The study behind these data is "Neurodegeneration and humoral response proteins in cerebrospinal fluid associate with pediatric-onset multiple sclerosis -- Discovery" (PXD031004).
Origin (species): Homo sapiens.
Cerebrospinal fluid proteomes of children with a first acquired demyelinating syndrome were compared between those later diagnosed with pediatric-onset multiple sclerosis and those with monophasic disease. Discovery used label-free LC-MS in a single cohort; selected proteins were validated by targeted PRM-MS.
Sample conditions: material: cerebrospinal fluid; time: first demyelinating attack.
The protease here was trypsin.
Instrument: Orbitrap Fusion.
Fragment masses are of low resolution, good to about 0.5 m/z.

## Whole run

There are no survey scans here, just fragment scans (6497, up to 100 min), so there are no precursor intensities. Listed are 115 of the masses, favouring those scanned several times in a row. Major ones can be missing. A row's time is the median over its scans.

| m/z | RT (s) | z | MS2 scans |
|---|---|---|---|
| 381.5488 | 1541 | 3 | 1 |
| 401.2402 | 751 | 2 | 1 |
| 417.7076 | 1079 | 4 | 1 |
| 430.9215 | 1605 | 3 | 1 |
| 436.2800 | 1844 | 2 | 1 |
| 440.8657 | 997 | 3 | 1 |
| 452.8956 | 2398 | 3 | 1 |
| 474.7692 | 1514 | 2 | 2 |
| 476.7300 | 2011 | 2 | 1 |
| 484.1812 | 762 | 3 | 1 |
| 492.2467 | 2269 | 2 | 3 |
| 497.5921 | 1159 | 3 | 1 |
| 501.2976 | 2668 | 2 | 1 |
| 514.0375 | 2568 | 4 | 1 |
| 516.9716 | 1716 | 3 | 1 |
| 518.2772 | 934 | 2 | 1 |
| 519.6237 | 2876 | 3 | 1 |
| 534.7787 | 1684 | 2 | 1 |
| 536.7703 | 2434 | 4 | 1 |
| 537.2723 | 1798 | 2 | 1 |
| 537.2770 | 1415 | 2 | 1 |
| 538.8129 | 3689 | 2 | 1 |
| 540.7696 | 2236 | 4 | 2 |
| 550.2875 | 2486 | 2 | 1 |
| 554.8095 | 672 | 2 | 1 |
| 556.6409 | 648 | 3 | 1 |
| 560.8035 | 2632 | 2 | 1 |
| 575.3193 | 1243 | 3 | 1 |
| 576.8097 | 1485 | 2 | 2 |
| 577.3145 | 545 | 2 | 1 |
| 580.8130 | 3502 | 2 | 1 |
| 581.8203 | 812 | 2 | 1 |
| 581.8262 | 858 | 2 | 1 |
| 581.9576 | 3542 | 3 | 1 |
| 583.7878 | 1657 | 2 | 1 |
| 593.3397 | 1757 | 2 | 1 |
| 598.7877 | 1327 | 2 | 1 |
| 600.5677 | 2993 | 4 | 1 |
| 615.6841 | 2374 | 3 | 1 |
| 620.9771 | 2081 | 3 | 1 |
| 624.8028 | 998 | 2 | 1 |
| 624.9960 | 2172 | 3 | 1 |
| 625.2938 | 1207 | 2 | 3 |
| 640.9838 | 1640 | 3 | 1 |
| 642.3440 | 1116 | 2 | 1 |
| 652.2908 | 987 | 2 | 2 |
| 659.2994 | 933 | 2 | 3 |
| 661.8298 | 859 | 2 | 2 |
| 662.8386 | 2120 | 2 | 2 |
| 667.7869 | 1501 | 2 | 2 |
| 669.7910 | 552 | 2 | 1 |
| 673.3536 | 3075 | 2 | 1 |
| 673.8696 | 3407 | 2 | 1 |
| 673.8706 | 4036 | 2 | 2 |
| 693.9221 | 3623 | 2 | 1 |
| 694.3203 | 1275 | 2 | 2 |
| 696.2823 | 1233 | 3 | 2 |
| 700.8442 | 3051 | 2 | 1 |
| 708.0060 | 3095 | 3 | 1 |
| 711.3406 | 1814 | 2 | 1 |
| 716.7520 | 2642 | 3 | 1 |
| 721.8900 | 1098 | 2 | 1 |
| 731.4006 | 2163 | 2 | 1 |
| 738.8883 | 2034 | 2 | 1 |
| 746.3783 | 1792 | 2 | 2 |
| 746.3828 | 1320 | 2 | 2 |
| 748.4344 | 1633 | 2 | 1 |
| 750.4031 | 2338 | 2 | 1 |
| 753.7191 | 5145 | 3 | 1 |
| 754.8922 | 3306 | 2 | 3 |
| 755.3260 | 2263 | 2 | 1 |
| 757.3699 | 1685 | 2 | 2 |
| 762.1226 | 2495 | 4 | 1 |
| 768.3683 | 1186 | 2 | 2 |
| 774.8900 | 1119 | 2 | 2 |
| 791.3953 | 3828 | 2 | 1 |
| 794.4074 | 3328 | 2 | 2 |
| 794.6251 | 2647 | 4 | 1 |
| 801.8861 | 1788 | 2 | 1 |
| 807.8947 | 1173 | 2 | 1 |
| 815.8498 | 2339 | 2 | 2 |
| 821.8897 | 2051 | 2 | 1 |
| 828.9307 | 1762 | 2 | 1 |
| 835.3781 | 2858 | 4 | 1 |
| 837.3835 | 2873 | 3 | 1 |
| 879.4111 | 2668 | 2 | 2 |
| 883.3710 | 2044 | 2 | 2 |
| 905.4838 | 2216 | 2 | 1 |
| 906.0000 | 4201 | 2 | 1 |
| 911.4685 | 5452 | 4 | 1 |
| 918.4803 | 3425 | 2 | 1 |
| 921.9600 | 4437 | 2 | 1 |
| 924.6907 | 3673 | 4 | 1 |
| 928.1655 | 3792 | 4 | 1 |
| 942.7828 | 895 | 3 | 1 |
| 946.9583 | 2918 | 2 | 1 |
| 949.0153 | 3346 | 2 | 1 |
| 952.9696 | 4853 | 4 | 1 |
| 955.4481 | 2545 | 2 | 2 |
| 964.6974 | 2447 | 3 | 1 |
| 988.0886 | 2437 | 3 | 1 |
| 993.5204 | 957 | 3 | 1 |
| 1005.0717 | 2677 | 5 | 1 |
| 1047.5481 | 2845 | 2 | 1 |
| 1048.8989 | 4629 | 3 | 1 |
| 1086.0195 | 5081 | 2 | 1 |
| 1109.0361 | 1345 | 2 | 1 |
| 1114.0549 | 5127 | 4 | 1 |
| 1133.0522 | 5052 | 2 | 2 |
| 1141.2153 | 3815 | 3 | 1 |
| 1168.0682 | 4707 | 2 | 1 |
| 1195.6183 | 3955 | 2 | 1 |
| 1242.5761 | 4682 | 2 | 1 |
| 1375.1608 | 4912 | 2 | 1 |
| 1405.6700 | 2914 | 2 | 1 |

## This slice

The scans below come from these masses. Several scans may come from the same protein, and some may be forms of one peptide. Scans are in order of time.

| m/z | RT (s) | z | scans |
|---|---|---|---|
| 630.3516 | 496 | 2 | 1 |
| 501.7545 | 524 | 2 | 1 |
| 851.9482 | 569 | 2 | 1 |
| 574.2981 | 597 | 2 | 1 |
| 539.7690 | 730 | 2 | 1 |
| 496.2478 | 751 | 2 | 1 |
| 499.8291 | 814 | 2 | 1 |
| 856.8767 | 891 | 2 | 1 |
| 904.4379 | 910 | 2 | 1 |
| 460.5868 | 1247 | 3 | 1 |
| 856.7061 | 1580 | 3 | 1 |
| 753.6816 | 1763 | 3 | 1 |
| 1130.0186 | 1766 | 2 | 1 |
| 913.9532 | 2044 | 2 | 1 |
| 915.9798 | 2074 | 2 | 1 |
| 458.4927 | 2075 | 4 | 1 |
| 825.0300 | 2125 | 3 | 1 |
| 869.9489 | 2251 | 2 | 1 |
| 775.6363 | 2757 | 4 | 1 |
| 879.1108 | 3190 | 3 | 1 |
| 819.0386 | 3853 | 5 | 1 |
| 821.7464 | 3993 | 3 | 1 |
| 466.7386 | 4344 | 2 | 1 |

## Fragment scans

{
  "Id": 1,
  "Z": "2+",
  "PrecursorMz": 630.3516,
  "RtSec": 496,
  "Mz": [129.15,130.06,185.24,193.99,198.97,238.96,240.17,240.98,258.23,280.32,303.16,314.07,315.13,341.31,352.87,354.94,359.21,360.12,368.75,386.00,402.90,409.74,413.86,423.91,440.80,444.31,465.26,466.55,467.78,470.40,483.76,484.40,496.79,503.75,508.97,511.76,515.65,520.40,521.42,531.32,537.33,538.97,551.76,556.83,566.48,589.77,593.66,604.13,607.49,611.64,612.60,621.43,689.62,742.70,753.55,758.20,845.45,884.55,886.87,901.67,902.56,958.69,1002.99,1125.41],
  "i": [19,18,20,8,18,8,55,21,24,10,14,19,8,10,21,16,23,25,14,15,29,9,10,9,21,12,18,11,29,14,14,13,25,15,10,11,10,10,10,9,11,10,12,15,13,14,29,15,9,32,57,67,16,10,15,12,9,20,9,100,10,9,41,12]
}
Sequence: QETLRDLEKK 95%
Protein: Dynein regulatory complex subunit 7 (DRC7, Q8IY82)
Matched peaks: 901.67 y7, 1002.99 y8, 566.48 y9^2, 258.23 b2, 359.21 b3, 129.15 y1-H2O, 240.17 b2-H2O, 341.31 b3-H2O, 444.31 a4, 621.43 precursor-H2O^2, 902.56 y7 M+1

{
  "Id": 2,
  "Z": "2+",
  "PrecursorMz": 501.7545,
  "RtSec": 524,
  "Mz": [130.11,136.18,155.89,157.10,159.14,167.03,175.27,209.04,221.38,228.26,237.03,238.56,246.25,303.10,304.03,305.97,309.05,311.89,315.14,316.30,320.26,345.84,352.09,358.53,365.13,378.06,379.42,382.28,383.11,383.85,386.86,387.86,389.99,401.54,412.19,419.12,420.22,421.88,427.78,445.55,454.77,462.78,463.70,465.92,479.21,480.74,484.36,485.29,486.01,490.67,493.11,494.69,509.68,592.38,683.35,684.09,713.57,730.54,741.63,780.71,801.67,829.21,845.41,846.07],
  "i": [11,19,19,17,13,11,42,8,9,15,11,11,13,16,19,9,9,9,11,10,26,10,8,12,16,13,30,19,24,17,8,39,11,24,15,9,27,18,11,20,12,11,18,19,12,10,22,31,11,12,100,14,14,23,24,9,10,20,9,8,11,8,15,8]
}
Sequence: YRNWHAR 95%
Protein: Calsyntenin-1 (CLSTN1, O94985)
Matched peaks: 175.27 y1, 246.25 y2, 383.11 y3, 683.35 y5, 320.26 b2, 379.42 b5^2, 228.26 y2-H2O, 303.10 b2-NH3, 493.11 precursor-H2O^2, 159.14 imm(W)

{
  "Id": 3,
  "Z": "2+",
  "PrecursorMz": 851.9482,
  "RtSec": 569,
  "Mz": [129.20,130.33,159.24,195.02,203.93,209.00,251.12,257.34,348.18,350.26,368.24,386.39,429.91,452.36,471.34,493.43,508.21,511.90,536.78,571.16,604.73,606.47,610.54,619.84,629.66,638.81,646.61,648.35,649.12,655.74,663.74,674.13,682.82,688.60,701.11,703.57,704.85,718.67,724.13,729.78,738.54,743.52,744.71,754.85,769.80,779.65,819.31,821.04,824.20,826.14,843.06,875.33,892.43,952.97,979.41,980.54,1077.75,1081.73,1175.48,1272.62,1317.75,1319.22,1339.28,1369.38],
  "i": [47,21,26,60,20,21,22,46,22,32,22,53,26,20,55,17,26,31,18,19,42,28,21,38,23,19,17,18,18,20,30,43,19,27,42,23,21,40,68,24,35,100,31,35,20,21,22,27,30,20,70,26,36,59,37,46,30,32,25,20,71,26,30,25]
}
Sequence: KKEPQISTTTHYNR 90%
Protein: Receptor-type tyrosine-protein phosphatase zeta (PTPRZ1, P23471)
Matched peaks: 452.36 y3, 892.43 y7, 979.41 y8, 1317.75 y11, 724.13 y12^2, 257.34 b2, 386.39 b3, 368.24 b3-H2O, 843.06 precursor-H2O^2

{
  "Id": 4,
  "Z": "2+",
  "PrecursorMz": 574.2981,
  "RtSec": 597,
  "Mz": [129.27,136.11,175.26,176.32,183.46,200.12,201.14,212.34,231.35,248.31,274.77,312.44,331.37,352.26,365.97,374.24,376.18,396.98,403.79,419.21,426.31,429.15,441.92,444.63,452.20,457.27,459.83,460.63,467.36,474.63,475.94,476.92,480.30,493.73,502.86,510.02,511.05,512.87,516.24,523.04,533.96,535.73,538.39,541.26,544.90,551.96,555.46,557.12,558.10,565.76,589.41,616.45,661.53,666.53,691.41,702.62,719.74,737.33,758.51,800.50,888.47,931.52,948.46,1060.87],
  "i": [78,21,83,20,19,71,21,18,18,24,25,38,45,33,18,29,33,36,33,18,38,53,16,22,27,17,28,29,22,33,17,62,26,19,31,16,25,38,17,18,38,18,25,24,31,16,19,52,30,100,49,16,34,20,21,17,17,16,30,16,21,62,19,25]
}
Sequence: AKMDLEERR 99%
Protein: Amyloid beta precursor like protein 1 (APLP1, P51693)
Matched peaks: 175.26 y1, 331.37 y2, 589.41 y4, 702.62 y5, 948.46 y7, 200.12 b2, 800.50 b7-NH3 or y6-NH3, 565.76 precursor-H2O^2

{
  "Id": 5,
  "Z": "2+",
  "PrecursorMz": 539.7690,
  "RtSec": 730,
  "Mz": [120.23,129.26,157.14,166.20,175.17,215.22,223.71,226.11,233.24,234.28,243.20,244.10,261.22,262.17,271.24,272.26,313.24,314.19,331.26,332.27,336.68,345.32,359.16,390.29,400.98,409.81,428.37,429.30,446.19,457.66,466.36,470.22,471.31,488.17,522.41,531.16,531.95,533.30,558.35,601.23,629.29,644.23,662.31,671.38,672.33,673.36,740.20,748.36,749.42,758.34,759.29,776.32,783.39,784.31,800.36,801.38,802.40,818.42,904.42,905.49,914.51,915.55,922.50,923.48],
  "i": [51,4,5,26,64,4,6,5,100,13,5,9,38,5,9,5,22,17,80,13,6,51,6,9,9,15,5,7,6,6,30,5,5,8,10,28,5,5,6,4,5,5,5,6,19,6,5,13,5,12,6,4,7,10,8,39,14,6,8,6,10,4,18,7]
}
Sequence: FLENEDRR 95%
Protein: Alpha-1-antitrypsin (SERPINA1, P01009)
Matched peaks: 175.17 y1, 331.26 y2, 446.19 y3, 345.32 y5^2, 818.42 y6, 409.81 y6^2, 466.36 y7^2, 261.22 b2, 390.29 b3, 748.36 b6, 904.42 b7, 157.14 y1-H2O, 313.24 y2-H2O, 428.37 y3-H2O, 429.30 y3-NH3, 558.35 y4-NH3, 671.38 y5-H2O, 672.33 y5-NH3, 800.36 y6-H2O, 914.51 y7-NH3, 243.20 b2-H2O, 233.24 a2, 673.36 y5-NH3 M+1, 749.42 b6 M+1, 905.49 b7 M+1, 915.55 y7-NH3 M+1

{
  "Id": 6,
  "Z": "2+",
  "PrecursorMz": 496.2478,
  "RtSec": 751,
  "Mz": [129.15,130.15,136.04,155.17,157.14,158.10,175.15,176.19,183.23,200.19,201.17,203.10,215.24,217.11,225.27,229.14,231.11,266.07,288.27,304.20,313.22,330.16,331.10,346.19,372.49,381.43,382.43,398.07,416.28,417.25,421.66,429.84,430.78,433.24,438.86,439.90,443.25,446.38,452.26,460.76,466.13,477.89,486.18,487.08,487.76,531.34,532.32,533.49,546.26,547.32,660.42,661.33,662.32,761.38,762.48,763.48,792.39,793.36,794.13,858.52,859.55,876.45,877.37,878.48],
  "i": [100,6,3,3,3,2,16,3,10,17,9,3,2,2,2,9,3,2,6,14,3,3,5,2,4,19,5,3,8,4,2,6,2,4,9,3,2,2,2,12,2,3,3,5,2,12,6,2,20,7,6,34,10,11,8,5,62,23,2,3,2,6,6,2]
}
Against scan 4, this peptide measures about 156.10 Da lighter. Recurring here: that scan's b2 and y1. Shifted by that mass: scan 4's y4 to 433.24 (y3 here), y5 to 546.26 (y4 here), y7 to 792.39 (y6 here).
Sequence: AKMDLEER 99%
Protein: Amyloid beta precursor like protein 1 (APLP1, P51693)
Matched peaks: 175.15 y1, 304.20 y2, 433.24 y3, 546.26 y4, 661.33 y5, 792.39 y6, 460.76 y7^2, 200.19 b2, 446.38 b4, 157.14 y1-H2O, 416.28 y3-NH3, 183.23 b2-NH3, 313.22 b3-H2O, 531.34 a5, 547.32 y4 M+1, 662.32 y5 M+1, 793.36 y6 M+1

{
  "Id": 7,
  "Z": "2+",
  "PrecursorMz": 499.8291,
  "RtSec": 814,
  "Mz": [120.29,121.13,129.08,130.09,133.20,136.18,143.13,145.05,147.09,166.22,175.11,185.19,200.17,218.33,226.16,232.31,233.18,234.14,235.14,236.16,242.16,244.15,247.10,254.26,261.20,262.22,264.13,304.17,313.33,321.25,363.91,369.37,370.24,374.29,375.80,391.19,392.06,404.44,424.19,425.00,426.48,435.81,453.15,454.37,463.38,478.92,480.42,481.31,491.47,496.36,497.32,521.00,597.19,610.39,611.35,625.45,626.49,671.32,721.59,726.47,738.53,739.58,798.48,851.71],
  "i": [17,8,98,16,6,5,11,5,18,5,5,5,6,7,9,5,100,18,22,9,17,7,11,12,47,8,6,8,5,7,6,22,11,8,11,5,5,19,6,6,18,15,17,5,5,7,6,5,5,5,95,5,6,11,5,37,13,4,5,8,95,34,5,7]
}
Sequence: FILKPRPK 99%
Protein: Disintegrin and metalloproteinase domain-containing protein 22 (ADAM22, Q9P0K1)
Matched peaks: 147.09 y1, 244.15 y2, 497.32 y4, 625.45 y5, 313.33 y5^2, 738.53 y6, 851.71 y7, 426.48 y7^2, 261.20 b2, 374.29 b3, 129.08 y1-H2O, 226.16 y2-H2O, 721.59 y6-NH3, 233.18 a2, 626.49 y5 M+1, 739.58 y6 M+1

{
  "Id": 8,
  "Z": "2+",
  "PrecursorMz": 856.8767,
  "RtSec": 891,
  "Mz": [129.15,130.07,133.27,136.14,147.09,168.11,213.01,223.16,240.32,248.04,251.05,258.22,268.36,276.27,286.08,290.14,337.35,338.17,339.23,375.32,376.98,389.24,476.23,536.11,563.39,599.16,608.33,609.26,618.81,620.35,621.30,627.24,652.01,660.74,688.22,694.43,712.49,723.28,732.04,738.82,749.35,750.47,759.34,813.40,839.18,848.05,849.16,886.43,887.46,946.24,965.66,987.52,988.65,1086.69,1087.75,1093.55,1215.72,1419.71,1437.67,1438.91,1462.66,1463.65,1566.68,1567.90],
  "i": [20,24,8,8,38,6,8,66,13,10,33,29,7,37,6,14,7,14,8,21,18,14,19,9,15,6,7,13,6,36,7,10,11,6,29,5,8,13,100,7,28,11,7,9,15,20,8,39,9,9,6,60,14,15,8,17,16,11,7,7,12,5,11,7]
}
Sequence: KM[Oxidation]VSNM[Oxidation]SGPSGEEEAK 90%
Protein: Protein chibby homolog 2 (CBY2, Q8NA61)
Matched peaks: 147.09 y1, 476.23 y4, 749.35 y7, 1437.67 y14, 276.27 b2, 375.32 b3, 723.28 b6, 1566.68 b15, 129.15 y1-H2O, 130.07 y1-NH3, 886.43 y9-NH3, 660.74 y13-H2O^2, 1419.71 y14-H2O, 258.22 b2-H2O, 248.04 a2, 848.05 precursor-H2O^2, 750.47 y7 M+1, 887.46 y9-NH3 M+1

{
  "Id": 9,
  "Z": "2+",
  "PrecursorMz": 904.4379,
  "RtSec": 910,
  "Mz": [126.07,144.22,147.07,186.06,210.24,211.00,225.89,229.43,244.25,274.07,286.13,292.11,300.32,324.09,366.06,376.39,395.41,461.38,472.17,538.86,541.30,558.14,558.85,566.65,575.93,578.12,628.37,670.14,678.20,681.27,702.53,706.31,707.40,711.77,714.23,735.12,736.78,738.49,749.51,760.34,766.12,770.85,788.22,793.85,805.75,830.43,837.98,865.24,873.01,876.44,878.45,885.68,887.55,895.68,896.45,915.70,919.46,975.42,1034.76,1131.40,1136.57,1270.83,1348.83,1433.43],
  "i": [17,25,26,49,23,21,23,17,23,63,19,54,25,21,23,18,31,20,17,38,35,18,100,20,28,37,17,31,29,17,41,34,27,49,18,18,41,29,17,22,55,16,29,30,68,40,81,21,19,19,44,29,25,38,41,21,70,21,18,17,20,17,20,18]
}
Sequence: QMAEVQSTAGVKPSC[Carbamidomethyl]SK 99%
Protein: Neurexin-1 (NRXN1, Q9ULB1)
Matched peaks: 147.07 y1, 578.12 y5, 706.31 y6, 1348.83 y13, 541.30 b5-H2O, 670.14 b6-NH3, 975.42 a10, 895.68 precursor-H2O^2

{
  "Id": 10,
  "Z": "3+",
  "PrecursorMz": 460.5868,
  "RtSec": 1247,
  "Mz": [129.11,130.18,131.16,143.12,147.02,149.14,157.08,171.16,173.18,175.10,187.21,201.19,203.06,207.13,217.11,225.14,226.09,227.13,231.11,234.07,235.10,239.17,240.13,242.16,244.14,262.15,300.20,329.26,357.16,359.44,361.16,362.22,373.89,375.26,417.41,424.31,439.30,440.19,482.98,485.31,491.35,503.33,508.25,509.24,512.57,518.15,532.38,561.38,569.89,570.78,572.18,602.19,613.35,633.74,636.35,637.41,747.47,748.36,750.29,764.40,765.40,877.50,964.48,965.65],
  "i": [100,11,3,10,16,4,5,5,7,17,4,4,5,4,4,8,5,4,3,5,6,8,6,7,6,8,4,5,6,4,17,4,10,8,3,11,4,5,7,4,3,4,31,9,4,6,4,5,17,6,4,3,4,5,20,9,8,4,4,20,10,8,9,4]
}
Sequence: KIM[Oxidation]NQVFQSLR 60% or KLSSSSKVGMEVK 10%
Protein: FK506-binding protein 15 (FKBP15, Q5T1M5), if the peptide is right
Matched peaks (first sequence): 175.10 y1, 569.89 y9^2, 242.16 b2, 157.08 y1-H2O, 225.14 b2-NH3, 613.35 b5-H2O, 361.16 a3, 877.50 y7 or b7

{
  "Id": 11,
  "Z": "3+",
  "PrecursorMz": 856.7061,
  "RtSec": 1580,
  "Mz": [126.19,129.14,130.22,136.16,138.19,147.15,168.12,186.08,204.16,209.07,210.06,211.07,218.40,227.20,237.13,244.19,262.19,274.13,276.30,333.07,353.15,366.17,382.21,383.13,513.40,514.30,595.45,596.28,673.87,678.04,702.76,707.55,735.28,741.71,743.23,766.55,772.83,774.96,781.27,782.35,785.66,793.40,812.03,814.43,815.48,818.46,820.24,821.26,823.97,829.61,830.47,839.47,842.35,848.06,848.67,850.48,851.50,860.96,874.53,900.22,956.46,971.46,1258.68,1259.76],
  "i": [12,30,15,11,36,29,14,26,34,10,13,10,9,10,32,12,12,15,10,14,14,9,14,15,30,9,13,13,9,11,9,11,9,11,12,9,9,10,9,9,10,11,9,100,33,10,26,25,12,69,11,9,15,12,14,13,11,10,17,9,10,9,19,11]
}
Sequence: HGSSSGSSSHYGQHGSGSRQSSGHGR 60%
Protein: Hornerin (HRNR, Q86YZ3), a common contaminant, if the peptide is right
Matched peaks: 971.46 y9, 829.61 y16^2, 513.40 y5 or b6, 136.16 imm(Y)

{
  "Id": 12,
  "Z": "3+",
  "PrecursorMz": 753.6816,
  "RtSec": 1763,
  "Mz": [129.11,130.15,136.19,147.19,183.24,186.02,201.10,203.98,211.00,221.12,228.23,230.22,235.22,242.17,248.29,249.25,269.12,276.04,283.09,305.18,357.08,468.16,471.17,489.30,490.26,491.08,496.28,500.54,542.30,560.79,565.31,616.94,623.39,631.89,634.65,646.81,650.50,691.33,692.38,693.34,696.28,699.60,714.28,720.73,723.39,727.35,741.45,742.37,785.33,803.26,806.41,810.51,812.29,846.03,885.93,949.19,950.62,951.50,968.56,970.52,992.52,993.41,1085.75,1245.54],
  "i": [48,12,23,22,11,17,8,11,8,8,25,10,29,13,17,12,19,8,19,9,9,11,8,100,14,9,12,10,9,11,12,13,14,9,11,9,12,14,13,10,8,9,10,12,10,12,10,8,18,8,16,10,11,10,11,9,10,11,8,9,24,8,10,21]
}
Sequence: LNMHMNVQNGKWDSDPSGTK 99%
Protein: Amyloid-beta precursor protein (APP, P05067)
Matched peaks: 147.19 y1, 248.29 y2, 305.18 y3, 489.30 y5, 691.33 y7, 806.41 y8, 992.52 y9, 560.79 y10^2, 228.23 b2, 496.28 b4, 741.45 b6, 968.56 b8, 727.35 b12^2, 885.93 b15^2, 129.11 y1-H2O, 230.22 y2-H2O, 723.39 b6-H2O, 634.65 b11^2 or y17^3, 490.26 y5 M+1, 993.41 y9 M+1

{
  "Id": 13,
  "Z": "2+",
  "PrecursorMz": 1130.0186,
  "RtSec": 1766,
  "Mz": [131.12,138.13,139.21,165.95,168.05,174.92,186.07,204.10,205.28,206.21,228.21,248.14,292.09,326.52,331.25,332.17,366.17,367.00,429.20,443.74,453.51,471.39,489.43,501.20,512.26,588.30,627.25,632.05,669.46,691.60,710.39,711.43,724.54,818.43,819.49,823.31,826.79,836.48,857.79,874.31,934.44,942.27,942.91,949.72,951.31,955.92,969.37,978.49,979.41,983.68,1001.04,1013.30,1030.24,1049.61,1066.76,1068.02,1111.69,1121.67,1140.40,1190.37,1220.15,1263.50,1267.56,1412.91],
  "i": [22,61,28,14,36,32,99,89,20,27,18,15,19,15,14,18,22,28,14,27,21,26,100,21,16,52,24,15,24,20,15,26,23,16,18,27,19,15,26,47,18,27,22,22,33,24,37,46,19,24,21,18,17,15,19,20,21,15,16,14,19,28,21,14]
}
The same neutral mass as scan 12, in a different charge state and at about the same time. Shared peaks include scan 12's b2, y2 and y5.
Sequence: LNMHMNVQNGKWDSDPSGTK 90%
Protein: Amyloid-beta precursor protein (APP, P05067)
Matched peaks: 248.14 y2, 489.43 y5, 710.39 y13^2, 228.21 b2, 627.25 b5, 1267.56 b11, 823.31 b7-NH3, 331.25 a3, 951.31 y17^2 or b8-NH3

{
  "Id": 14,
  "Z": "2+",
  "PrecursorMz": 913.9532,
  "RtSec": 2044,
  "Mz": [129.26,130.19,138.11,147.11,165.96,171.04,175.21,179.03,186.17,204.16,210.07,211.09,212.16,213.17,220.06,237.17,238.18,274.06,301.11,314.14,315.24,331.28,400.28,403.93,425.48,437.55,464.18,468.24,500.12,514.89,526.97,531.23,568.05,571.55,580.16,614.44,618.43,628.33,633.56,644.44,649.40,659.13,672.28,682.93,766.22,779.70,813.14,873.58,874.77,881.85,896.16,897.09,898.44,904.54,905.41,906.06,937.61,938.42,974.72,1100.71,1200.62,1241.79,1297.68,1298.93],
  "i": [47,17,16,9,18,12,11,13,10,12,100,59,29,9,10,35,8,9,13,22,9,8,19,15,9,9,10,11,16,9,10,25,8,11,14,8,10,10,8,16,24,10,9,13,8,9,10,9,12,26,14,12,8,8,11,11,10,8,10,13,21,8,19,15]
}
Sequence: DGKVDIVYGNWNGPHR 90%
Protein: Cartilage acidic protein 1 (CRTAC1, Q9NQ79)
Matched peaks: 175.21 y1, 580.16 y5, 766.22 y6, 937.61 y8, 1100.71 y9, 301.11 b3, 400.28 b4, 628.33 b6

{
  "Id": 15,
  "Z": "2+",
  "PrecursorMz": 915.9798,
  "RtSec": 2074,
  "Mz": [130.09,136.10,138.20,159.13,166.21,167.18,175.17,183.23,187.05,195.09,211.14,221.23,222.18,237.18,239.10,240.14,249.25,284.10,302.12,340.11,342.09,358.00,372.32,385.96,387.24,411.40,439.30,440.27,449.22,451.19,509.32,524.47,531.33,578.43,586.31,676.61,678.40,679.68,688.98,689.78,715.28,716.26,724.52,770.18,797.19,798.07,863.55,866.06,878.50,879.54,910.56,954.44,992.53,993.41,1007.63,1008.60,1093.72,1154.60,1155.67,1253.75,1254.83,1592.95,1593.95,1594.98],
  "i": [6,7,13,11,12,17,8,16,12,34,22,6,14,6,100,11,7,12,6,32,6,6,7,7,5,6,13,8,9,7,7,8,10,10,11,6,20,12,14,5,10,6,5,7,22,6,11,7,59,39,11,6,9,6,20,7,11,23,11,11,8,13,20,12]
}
Sequence: THPIEVFEPGAEHIVR 99%
Protein: Neural cell adhesion molecule L1-like protein (CHL1, O00533)
Matched peaks: 175.17 y1, 387.24 y3, 524.47 y4, 724.52 y6, 878.50 y8, 1007.63 y9, 1154.60 y10, 1253.75 y11, 1592.95 y14, 797.19 y14^2, 239.10 b2, 449.22 b4, 578.43 b5, 221.23 b2-H2O, 211.14 a2, 879.54 y8 M+1, 1008.60 y9 M+1, 1155.67 y10 M+1, 1254.83 y11 M+1

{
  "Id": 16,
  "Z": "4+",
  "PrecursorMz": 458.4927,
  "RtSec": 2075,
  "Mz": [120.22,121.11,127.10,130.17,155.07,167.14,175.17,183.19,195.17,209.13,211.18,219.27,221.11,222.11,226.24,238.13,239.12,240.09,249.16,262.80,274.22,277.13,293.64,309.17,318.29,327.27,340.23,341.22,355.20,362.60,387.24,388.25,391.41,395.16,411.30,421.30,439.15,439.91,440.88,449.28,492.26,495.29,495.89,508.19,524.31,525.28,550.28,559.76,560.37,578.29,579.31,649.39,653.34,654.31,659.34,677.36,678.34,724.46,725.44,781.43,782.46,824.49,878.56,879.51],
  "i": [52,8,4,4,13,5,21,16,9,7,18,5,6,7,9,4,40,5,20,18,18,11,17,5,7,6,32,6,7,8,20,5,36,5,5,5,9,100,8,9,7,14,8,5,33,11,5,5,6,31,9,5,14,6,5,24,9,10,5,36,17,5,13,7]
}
The same neutral mass as scan 15, at another charge and at about the same time. Shared peaks include that scan's b2, b4, b5, y1, y3, y4, y6 and y8.
Sequence: THPIEVFEPGAEHIVR 99%
Protein: Neural cell adhesion molecule L1-like protein (CHL1, O00533)
Matched peaks: 175.17 y1, 274.22 y2, 387.24 y3, 524.31 y4, 262.80 y4^2, 653.34 y5, 327.27 y5^2, 724.46 y6, 781.43 y7, 391.41 y7^2, 878.56 y8, 439.91 y8^2, 293.64 y8^3, 239.12 b2, 449.28 b4, 578.29 b5, 677.36 b6, 824.49 b7, 495.29 y9-H2O^2, 221.11 b2-H2O, 560.37 b5-H2O, 659.34 b6-H2O, 211.18 a2, 421.30 a4, 550.28 a5, 649.39 a6, 388.25 y3 M+1, 525.28 y4 M+1, 579.31 b5 M+1, 678.34 b6 M+1, 725.44 y6 M+1, 782.46 y7 M+1, 879.51 y8 M+1

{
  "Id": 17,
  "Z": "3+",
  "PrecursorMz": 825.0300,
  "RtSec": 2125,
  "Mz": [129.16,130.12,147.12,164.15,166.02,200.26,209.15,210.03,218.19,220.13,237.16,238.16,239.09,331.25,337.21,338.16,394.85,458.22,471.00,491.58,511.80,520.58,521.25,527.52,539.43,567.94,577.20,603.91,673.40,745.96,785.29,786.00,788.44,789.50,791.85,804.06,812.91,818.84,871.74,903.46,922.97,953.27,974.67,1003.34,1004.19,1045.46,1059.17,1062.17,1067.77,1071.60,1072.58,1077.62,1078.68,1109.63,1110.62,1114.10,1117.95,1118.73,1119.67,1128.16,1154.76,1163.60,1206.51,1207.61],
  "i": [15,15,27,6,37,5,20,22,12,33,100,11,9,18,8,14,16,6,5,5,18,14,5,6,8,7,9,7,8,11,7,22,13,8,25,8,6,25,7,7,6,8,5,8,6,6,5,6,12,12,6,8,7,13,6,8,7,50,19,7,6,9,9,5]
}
Sequence: RNSISDDDTDSEDELRM[Oxidation]M[Oxidation]IAK 99%
Protein: Nucleolar protein 8 (NOL8, Q76FK4)
Matched peaks: 147.12 y1, 218.19 y2, 331.25 y3, 166.02 y3^2, 786.00 y13^2, 673.40 b6, 337.21 b6^2, 788.44 b7, 394.85 b7^2, 903.46 b8, 1206.51 b11, 603.91 b11^2, 130.12 y1-NH3, 200.26 y2-H2O, 129.16 a1 or y1-H2O, 789.50 b7 M+1, 1207.61 b11 M+1

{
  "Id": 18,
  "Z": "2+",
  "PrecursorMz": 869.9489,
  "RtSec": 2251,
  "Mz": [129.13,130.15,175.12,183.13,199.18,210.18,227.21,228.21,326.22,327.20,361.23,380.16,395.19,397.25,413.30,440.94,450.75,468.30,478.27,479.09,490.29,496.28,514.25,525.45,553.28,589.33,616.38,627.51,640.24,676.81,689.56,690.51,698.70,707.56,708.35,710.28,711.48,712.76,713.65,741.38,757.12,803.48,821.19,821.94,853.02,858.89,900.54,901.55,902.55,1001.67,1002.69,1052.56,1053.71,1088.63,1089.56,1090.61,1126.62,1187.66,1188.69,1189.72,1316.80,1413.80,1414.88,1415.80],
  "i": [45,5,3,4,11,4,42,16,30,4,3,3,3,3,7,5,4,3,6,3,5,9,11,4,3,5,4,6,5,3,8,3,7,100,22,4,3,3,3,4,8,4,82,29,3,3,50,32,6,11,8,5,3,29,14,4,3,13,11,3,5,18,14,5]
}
Sequence: MPPATGGGLAESELRPR 90%
Protein: Protein O-mannosyl-transferase 2 (POMT2, Q9UKY4)
Matched peaks: 175.12 y1, 1413.80 y14, 707.56 y14^2, 326.22 b3, 397.25 b4, 1414.88 y14 M+1

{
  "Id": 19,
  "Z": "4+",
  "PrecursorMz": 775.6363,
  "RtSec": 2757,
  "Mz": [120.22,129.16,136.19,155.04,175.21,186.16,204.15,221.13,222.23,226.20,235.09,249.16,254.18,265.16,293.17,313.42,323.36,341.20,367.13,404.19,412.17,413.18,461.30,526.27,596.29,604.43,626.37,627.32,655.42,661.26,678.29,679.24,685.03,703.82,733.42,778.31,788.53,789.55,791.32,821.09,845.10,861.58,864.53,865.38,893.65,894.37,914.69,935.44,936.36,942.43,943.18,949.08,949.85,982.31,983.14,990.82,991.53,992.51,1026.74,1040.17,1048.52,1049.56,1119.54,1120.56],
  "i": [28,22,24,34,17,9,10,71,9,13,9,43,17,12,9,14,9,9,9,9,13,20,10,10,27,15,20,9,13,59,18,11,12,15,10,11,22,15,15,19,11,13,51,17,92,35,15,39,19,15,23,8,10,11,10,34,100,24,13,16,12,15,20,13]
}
Sequence: KLSENTDFLAPGVSSFTDSNQQESITKR 99%
Protein: SPARC-like protein 1 (SPARCL1, Q14515)
Matched peaks: 175.21 y1, 404.19 y3, 604.43 y5, 733.42 y6, 861.58 y7, 821.09 y14^2, 864.53 y15^2, 942.43 y17^2, 990.82 y18^2, 661.26 y18^3, 1026.74 y19^2, 685.03 y19^3, 788.53 b7, 935.44 b8, 1048.52 b9, 1119.54 b10, 120.22 imm(F), 936.36 b8 M+1, 1120.56 b10 M+1

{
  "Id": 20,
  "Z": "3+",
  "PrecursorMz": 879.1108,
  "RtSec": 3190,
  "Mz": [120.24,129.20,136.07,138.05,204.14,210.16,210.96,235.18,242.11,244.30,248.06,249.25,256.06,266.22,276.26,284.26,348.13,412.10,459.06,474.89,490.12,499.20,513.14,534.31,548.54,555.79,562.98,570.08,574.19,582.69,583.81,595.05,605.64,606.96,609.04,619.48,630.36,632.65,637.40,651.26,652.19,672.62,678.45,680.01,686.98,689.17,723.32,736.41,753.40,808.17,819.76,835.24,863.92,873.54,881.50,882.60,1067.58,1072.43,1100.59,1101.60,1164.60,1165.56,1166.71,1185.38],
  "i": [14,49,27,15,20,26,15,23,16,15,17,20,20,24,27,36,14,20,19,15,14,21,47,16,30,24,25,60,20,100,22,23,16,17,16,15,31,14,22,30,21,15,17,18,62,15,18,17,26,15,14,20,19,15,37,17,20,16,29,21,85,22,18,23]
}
Sequence: RKAFC[Carbamidomethyl]SFQIYAVPWQGTM[Oxidation]TLSK 90%
Protein: Cystatin-C (CST3, P01034)
Matched peaks: 753.40 y7, 881.50 y8, 1067.58 y9, 534.31 y9^2, 1164.60 y10, 582.69 y10^2, 632.65 y11^2, 513.14 b8^2, 570.08 b9^2, 651.26 b10^2, 686.98 b11^2, 129.20 a1 or y1-H2O, 736.41 b12^2 or y7-NH3, 120.24 imm(F), 136.07 imm(Y), 882.60 y8 M+1, 1165.56 y10 M+1

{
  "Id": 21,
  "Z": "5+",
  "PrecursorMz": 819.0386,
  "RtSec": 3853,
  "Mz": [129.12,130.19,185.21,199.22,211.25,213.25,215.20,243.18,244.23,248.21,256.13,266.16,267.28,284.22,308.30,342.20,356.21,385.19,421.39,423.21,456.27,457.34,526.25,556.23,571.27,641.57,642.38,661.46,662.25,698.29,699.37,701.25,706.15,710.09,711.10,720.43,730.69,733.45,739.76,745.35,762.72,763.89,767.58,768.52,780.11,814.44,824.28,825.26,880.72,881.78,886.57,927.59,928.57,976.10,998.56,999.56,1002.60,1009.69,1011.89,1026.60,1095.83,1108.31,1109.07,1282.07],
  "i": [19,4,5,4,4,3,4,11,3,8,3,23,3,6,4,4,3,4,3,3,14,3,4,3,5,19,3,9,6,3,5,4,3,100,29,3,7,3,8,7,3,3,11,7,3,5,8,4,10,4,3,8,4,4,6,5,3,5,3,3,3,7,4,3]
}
Sequence: HKPWLEPTYHGIVTENDNTVLLDPPLIALDKDAPLR 98%
Protein: Calsyntenin-1 (CLSTN1, O94985)
Matched peaks: 385.19 y3, 456.27 y4, 571.27 y5, 699.37 y6, 814.44 y7, 927.59 y8, 998.56 y9, 661.46 y12^2, 710.09 y13^2, 767.58 y14^2, 880.72 y16^2, 266.16 b2, 248.21 b2-H2O, 457.34 y4 M+1, 928.57 y8 M+1

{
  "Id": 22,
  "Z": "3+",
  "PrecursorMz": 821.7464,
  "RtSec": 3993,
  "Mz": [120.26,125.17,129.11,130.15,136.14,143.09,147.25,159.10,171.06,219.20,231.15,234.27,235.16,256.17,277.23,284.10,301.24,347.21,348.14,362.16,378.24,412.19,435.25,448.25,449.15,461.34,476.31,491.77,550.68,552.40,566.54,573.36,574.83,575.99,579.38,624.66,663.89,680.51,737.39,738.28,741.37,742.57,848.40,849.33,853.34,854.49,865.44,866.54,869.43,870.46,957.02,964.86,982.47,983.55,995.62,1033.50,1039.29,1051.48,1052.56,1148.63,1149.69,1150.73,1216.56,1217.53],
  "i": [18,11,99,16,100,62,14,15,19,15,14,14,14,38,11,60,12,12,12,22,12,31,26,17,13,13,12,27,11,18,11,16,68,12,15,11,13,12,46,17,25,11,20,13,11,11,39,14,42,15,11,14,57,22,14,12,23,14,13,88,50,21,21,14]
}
Sequence: KAFC[Carbamidomethyl]SFQIYAVPWQGTMTLSK 99%
Protein: Cystatin-C (CST3, P01034)
Matched peaks: 147.25 y1, 234.27 y2, 448.25 y4, 579.38 y5, 680.51 y6, 737.39 y7, 865.44 y8, 1051.48 y9, 1148.63 y10, 574.83 y10^2, 624.66 y11^2, 869.43 b7, 435.25 b7^2, 982.47 b8, 491.77 b8^2, 573.36 b9^2, 1216.56 b10, 129.11 y1-H2O, 848.40 y8-NH3, 1033.50 y9-H2O, 347.21 y3 or b3, 741.37 b6 or y13^2, 136.14 imm(Y), 159.10 imm(W), 738.28 y7 M+1, 849.33 y8-NH3 M+1, 866.54 y8 M+1, 870.46 b7 M+1, 983.55 b8 M+1, 1149.69 y10 M+1, 1217.53 b10 M+1

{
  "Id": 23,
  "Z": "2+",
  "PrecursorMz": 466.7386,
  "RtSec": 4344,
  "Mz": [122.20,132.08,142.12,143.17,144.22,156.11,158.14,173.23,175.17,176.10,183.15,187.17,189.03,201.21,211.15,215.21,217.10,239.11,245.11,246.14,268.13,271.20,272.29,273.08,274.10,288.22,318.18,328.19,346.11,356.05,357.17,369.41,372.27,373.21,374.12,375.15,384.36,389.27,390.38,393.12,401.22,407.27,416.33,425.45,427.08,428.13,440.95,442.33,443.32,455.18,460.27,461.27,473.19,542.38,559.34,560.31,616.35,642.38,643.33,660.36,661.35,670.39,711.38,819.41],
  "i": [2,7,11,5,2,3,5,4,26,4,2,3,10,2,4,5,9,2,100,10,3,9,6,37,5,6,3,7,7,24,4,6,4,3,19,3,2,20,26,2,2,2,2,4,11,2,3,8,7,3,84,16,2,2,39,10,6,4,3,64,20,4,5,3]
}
Sequence: DEELASLR 85%
Protein: Protein FAM180A (FAM180A, Q6UWF9)
Matched peaks: 175.17 y1, 288.22 y2, 559.34 y5, 245.11 b2, 374.12 b3, 158.14 y1-NH3, 542.38 y5-NH3, 670.39 y6-H2O, 356.05 b3-H2O, 217.10 a2, 346.11 a3, 271.20 y2-NH3 or y5-H2O^2, 560.31 y5 M+1

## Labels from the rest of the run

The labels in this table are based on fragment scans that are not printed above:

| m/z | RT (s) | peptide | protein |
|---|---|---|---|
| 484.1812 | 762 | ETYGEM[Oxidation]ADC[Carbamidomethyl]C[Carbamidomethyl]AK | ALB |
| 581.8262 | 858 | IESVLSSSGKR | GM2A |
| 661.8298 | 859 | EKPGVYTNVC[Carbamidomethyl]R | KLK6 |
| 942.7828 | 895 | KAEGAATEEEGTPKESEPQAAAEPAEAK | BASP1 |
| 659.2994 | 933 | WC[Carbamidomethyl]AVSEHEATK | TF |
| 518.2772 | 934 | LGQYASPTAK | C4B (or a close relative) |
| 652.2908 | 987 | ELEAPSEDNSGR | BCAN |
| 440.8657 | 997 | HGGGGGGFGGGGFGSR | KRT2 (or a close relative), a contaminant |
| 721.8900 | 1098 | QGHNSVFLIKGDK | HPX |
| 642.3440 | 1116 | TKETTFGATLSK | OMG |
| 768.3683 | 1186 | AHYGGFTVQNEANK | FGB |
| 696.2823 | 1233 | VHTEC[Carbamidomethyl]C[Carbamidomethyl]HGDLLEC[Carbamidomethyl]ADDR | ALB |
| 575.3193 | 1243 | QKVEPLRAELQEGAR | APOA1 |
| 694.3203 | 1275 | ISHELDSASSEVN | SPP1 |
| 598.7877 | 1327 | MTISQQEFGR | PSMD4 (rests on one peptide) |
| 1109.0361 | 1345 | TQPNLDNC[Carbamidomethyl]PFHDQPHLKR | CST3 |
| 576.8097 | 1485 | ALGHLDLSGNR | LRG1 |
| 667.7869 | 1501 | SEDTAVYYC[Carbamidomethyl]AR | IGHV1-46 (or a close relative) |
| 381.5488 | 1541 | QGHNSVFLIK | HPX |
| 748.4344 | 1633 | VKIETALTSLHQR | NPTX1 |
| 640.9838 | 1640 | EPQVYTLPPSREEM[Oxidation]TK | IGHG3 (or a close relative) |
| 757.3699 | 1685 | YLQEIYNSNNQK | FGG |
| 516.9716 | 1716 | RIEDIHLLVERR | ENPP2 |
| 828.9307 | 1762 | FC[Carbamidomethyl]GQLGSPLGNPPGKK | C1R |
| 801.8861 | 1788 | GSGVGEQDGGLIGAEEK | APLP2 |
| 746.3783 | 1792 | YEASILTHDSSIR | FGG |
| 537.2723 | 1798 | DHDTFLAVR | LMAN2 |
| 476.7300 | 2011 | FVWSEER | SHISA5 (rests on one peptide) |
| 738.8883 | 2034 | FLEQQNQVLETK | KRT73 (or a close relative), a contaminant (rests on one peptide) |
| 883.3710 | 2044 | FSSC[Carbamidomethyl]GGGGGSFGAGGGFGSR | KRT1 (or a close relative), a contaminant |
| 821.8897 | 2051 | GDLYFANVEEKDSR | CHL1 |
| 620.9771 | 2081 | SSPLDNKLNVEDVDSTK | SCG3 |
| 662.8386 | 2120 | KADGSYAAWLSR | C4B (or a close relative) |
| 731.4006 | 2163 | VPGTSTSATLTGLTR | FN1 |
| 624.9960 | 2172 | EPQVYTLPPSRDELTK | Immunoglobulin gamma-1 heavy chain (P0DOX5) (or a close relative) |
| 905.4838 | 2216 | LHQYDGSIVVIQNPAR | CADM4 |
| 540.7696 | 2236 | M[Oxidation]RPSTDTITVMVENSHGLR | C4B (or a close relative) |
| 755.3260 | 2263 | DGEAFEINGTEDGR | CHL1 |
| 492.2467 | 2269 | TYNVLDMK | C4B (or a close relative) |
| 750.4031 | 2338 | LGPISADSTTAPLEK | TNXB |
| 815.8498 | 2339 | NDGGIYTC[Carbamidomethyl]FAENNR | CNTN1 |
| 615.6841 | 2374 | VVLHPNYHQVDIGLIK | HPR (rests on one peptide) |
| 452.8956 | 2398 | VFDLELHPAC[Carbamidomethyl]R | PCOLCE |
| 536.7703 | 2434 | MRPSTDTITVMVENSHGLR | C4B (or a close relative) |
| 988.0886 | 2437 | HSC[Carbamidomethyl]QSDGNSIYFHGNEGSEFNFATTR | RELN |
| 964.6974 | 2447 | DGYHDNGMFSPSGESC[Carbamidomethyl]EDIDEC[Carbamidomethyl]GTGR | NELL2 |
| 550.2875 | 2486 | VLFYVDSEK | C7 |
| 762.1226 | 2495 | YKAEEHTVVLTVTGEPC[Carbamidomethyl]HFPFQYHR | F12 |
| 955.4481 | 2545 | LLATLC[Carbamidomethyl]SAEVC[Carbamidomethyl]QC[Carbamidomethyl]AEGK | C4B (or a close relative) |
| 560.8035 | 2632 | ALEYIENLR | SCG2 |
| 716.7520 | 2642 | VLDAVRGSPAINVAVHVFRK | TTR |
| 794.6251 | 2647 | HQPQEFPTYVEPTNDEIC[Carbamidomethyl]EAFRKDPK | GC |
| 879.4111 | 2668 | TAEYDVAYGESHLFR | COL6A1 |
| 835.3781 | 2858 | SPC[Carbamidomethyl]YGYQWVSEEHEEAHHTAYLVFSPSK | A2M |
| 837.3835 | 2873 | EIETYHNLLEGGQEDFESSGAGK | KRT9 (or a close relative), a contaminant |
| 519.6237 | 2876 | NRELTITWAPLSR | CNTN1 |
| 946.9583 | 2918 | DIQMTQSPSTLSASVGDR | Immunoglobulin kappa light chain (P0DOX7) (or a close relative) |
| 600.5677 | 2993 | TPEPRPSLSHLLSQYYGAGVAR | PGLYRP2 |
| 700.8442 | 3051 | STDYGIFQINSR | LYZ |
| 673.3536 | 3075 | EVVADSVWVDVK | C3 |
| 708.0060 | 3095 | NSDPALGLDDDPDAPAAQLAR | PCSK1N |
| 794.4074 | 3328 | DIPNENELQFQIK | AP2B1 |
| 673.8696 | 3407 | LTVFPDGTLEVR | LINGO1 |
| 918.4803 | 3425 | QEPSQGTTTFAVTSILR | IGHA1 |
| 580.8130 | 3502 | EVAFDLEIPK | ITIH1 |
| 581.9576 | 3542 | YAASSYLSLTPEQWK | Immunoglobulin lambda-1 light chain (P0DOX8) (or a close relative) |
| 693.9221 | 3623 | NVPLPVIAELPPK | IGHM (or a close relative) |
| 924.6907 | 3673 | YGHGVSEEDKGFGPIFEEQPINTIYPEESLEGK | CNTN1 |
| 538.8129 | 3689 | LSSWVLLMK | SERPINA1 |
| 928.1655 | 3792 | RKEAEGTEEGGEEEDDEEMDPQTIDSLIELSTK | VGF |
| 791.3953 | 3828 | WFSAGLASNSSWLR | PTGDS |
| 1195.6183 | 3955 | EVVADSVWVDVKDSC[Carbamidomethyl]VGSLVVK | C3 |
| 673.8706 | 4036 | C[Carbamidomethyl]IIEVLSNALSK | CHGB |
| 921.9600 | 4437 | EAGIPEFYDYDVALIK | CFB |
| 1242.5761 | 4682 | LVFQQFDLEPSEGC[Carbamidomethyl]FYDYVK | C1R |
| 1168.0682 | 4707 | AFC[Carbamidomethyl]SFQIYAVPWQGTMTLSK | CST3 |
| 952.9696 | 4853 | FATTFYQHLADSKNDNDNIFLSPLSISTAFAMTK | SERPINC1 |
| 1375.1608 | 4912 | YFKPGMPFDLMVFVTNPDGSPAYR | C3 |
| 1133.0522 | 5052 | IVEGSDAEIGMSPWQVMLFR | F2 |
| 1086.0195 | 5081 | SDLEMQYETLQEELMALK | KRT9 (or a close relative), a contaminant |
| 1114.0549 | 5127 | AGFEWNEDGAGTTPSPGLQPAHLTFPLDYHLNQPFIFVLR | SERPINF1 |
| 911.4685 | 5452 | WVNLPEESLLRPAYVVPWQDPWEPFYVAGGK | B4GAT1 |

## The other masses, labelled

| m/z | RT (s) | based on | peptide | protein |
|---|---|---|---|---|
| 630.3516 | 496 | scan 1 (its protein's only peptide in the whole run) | QETLRDLEKK | DRC7 (rests on one peptide) |
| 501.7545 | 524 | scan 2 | YRNWHAR | CLSTN1 |
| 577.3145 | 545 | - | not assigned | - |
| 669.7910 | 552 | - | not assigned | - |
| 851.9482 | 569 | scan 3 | KKEPQISTTTHYNR | PTPRZ1 |
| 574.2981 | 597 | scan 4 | AKMDLEERR | APLP1 |
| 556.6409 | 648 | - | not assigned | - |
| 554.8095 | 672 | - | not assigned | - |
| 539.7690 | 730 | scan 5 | FLENEDRR | SERPINA1 |
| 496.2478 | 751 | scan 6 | AKMDLEER | APLP1 |
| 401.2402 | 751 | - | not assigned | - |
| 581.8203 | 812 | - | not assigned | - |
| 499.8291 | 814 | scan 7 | FILKPRPK | ADAM22 |
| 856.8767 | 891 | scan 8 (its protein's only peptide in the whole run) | KM[Oxidation]VSNM[Oxidation]SGPSGEEEAK | CBY2 (rests on one peptide) |
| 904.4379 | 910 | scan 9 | QMAEVQSTAGVKPSC[Carbamidomethyl]SK | NRXN1 |
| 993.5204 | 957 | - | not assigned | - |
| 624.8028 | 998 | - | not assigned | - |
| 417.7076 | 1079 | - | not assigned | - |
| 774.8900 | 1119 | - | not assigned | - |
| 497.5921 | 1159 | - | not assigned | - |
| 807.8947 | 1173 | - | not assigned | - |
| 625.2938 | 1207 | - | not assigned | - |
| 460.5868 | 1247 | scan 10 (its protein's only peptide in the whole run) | KIM[Oxidation]NQVFQSLR (uncertain) | FKBP15, if the peptide is right (rests on one peptide) |
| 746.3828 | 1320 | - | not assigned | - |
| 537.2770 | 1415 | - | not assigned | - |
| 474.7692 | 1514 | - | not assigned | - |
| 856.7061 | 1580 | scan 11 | HGSSSGSSSHYGQHGSGSRQSSGHGR (uncertain) | HRNR, a contaminant, if the peptide is right |
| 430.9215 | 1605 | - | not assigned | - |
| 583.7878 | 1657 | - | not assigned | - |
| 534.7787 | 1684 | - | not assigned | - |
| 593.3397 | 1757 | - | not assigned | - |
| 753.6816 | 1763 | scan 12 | LNMHMNVQNGKWDSDPSGTK | APP |
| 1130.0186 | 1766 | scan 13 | LNMHMNVQNGKWDSDPSGTK | APP |
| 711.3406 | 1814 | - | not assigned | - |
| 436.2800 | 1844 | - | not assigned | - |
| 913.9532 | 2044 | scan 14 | DGKVDIVYGNWNGPHR | CRTAC1 |
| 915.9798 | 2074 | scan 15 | THPIEVFEPGAEHIVR | CHL1 |
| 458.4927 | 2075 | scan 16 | THPIEVFEPGAEHIVR | CHL1 |
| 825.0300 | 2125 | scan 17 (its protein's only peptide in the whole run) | RNSISDDDTDSEDELRM[Oxidation]M[Oxidation]IAK | NOL8 (rests on one peptide) |
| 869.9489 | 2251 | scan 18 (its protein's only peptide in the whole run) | MPPATGGGLAESELRPR | POMT2 (rests on one peptide) |
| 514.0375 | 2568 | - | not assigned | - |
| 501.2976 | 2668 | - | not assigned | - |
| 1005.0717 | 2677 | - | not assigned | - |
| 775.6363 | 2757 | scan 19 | KLSENTDFLAPGVSSFTDSNQQESITKR | SPARCL1 |
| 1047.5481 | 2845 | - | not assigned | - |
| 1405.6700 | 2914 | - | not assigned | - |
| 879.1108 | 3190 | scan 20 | RKAFC[Carbamidomethyl]SFQIYAVPWQGTM[Oxidation]TLSK | CST3 |
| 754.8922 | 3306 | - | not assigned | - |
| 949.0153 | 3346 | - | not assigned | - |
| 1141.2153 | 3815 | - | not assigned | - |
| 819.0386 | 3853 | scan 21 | HKPWLEPTYHGIVTENDNTVLLDPPLIALDKDAPLR | CLSTN1 |
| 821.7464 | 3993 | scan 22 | KAFC[Carbamidomethyl]SFQIYAVPWQGTMTLSK | CST3 |
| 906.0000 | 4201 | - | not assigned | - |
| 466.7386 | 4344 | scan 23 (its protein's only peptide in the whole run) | DEELASLR | FAM180A (rests on one peptide) |
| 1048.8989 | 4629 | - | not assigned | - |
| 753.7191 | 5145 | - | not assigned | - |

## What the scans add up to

- Scans 2 and 21: 2 peptides of Calsyntenin-1 (CLSTN1, O94985). These scans cover residues 34-69 and 777-783 of its 981 residues.
- Scans 4 and 6: 2 peptides of Amyloid beta precursor like protein 1 (APLP1, P51693). These scans cover residues 313-321 of its 650 residues.
- Scans 20 and 22: 2 peptides of Cystatin-C (CST3, P01034). These scans cover residues 119-140 of its 146 residues.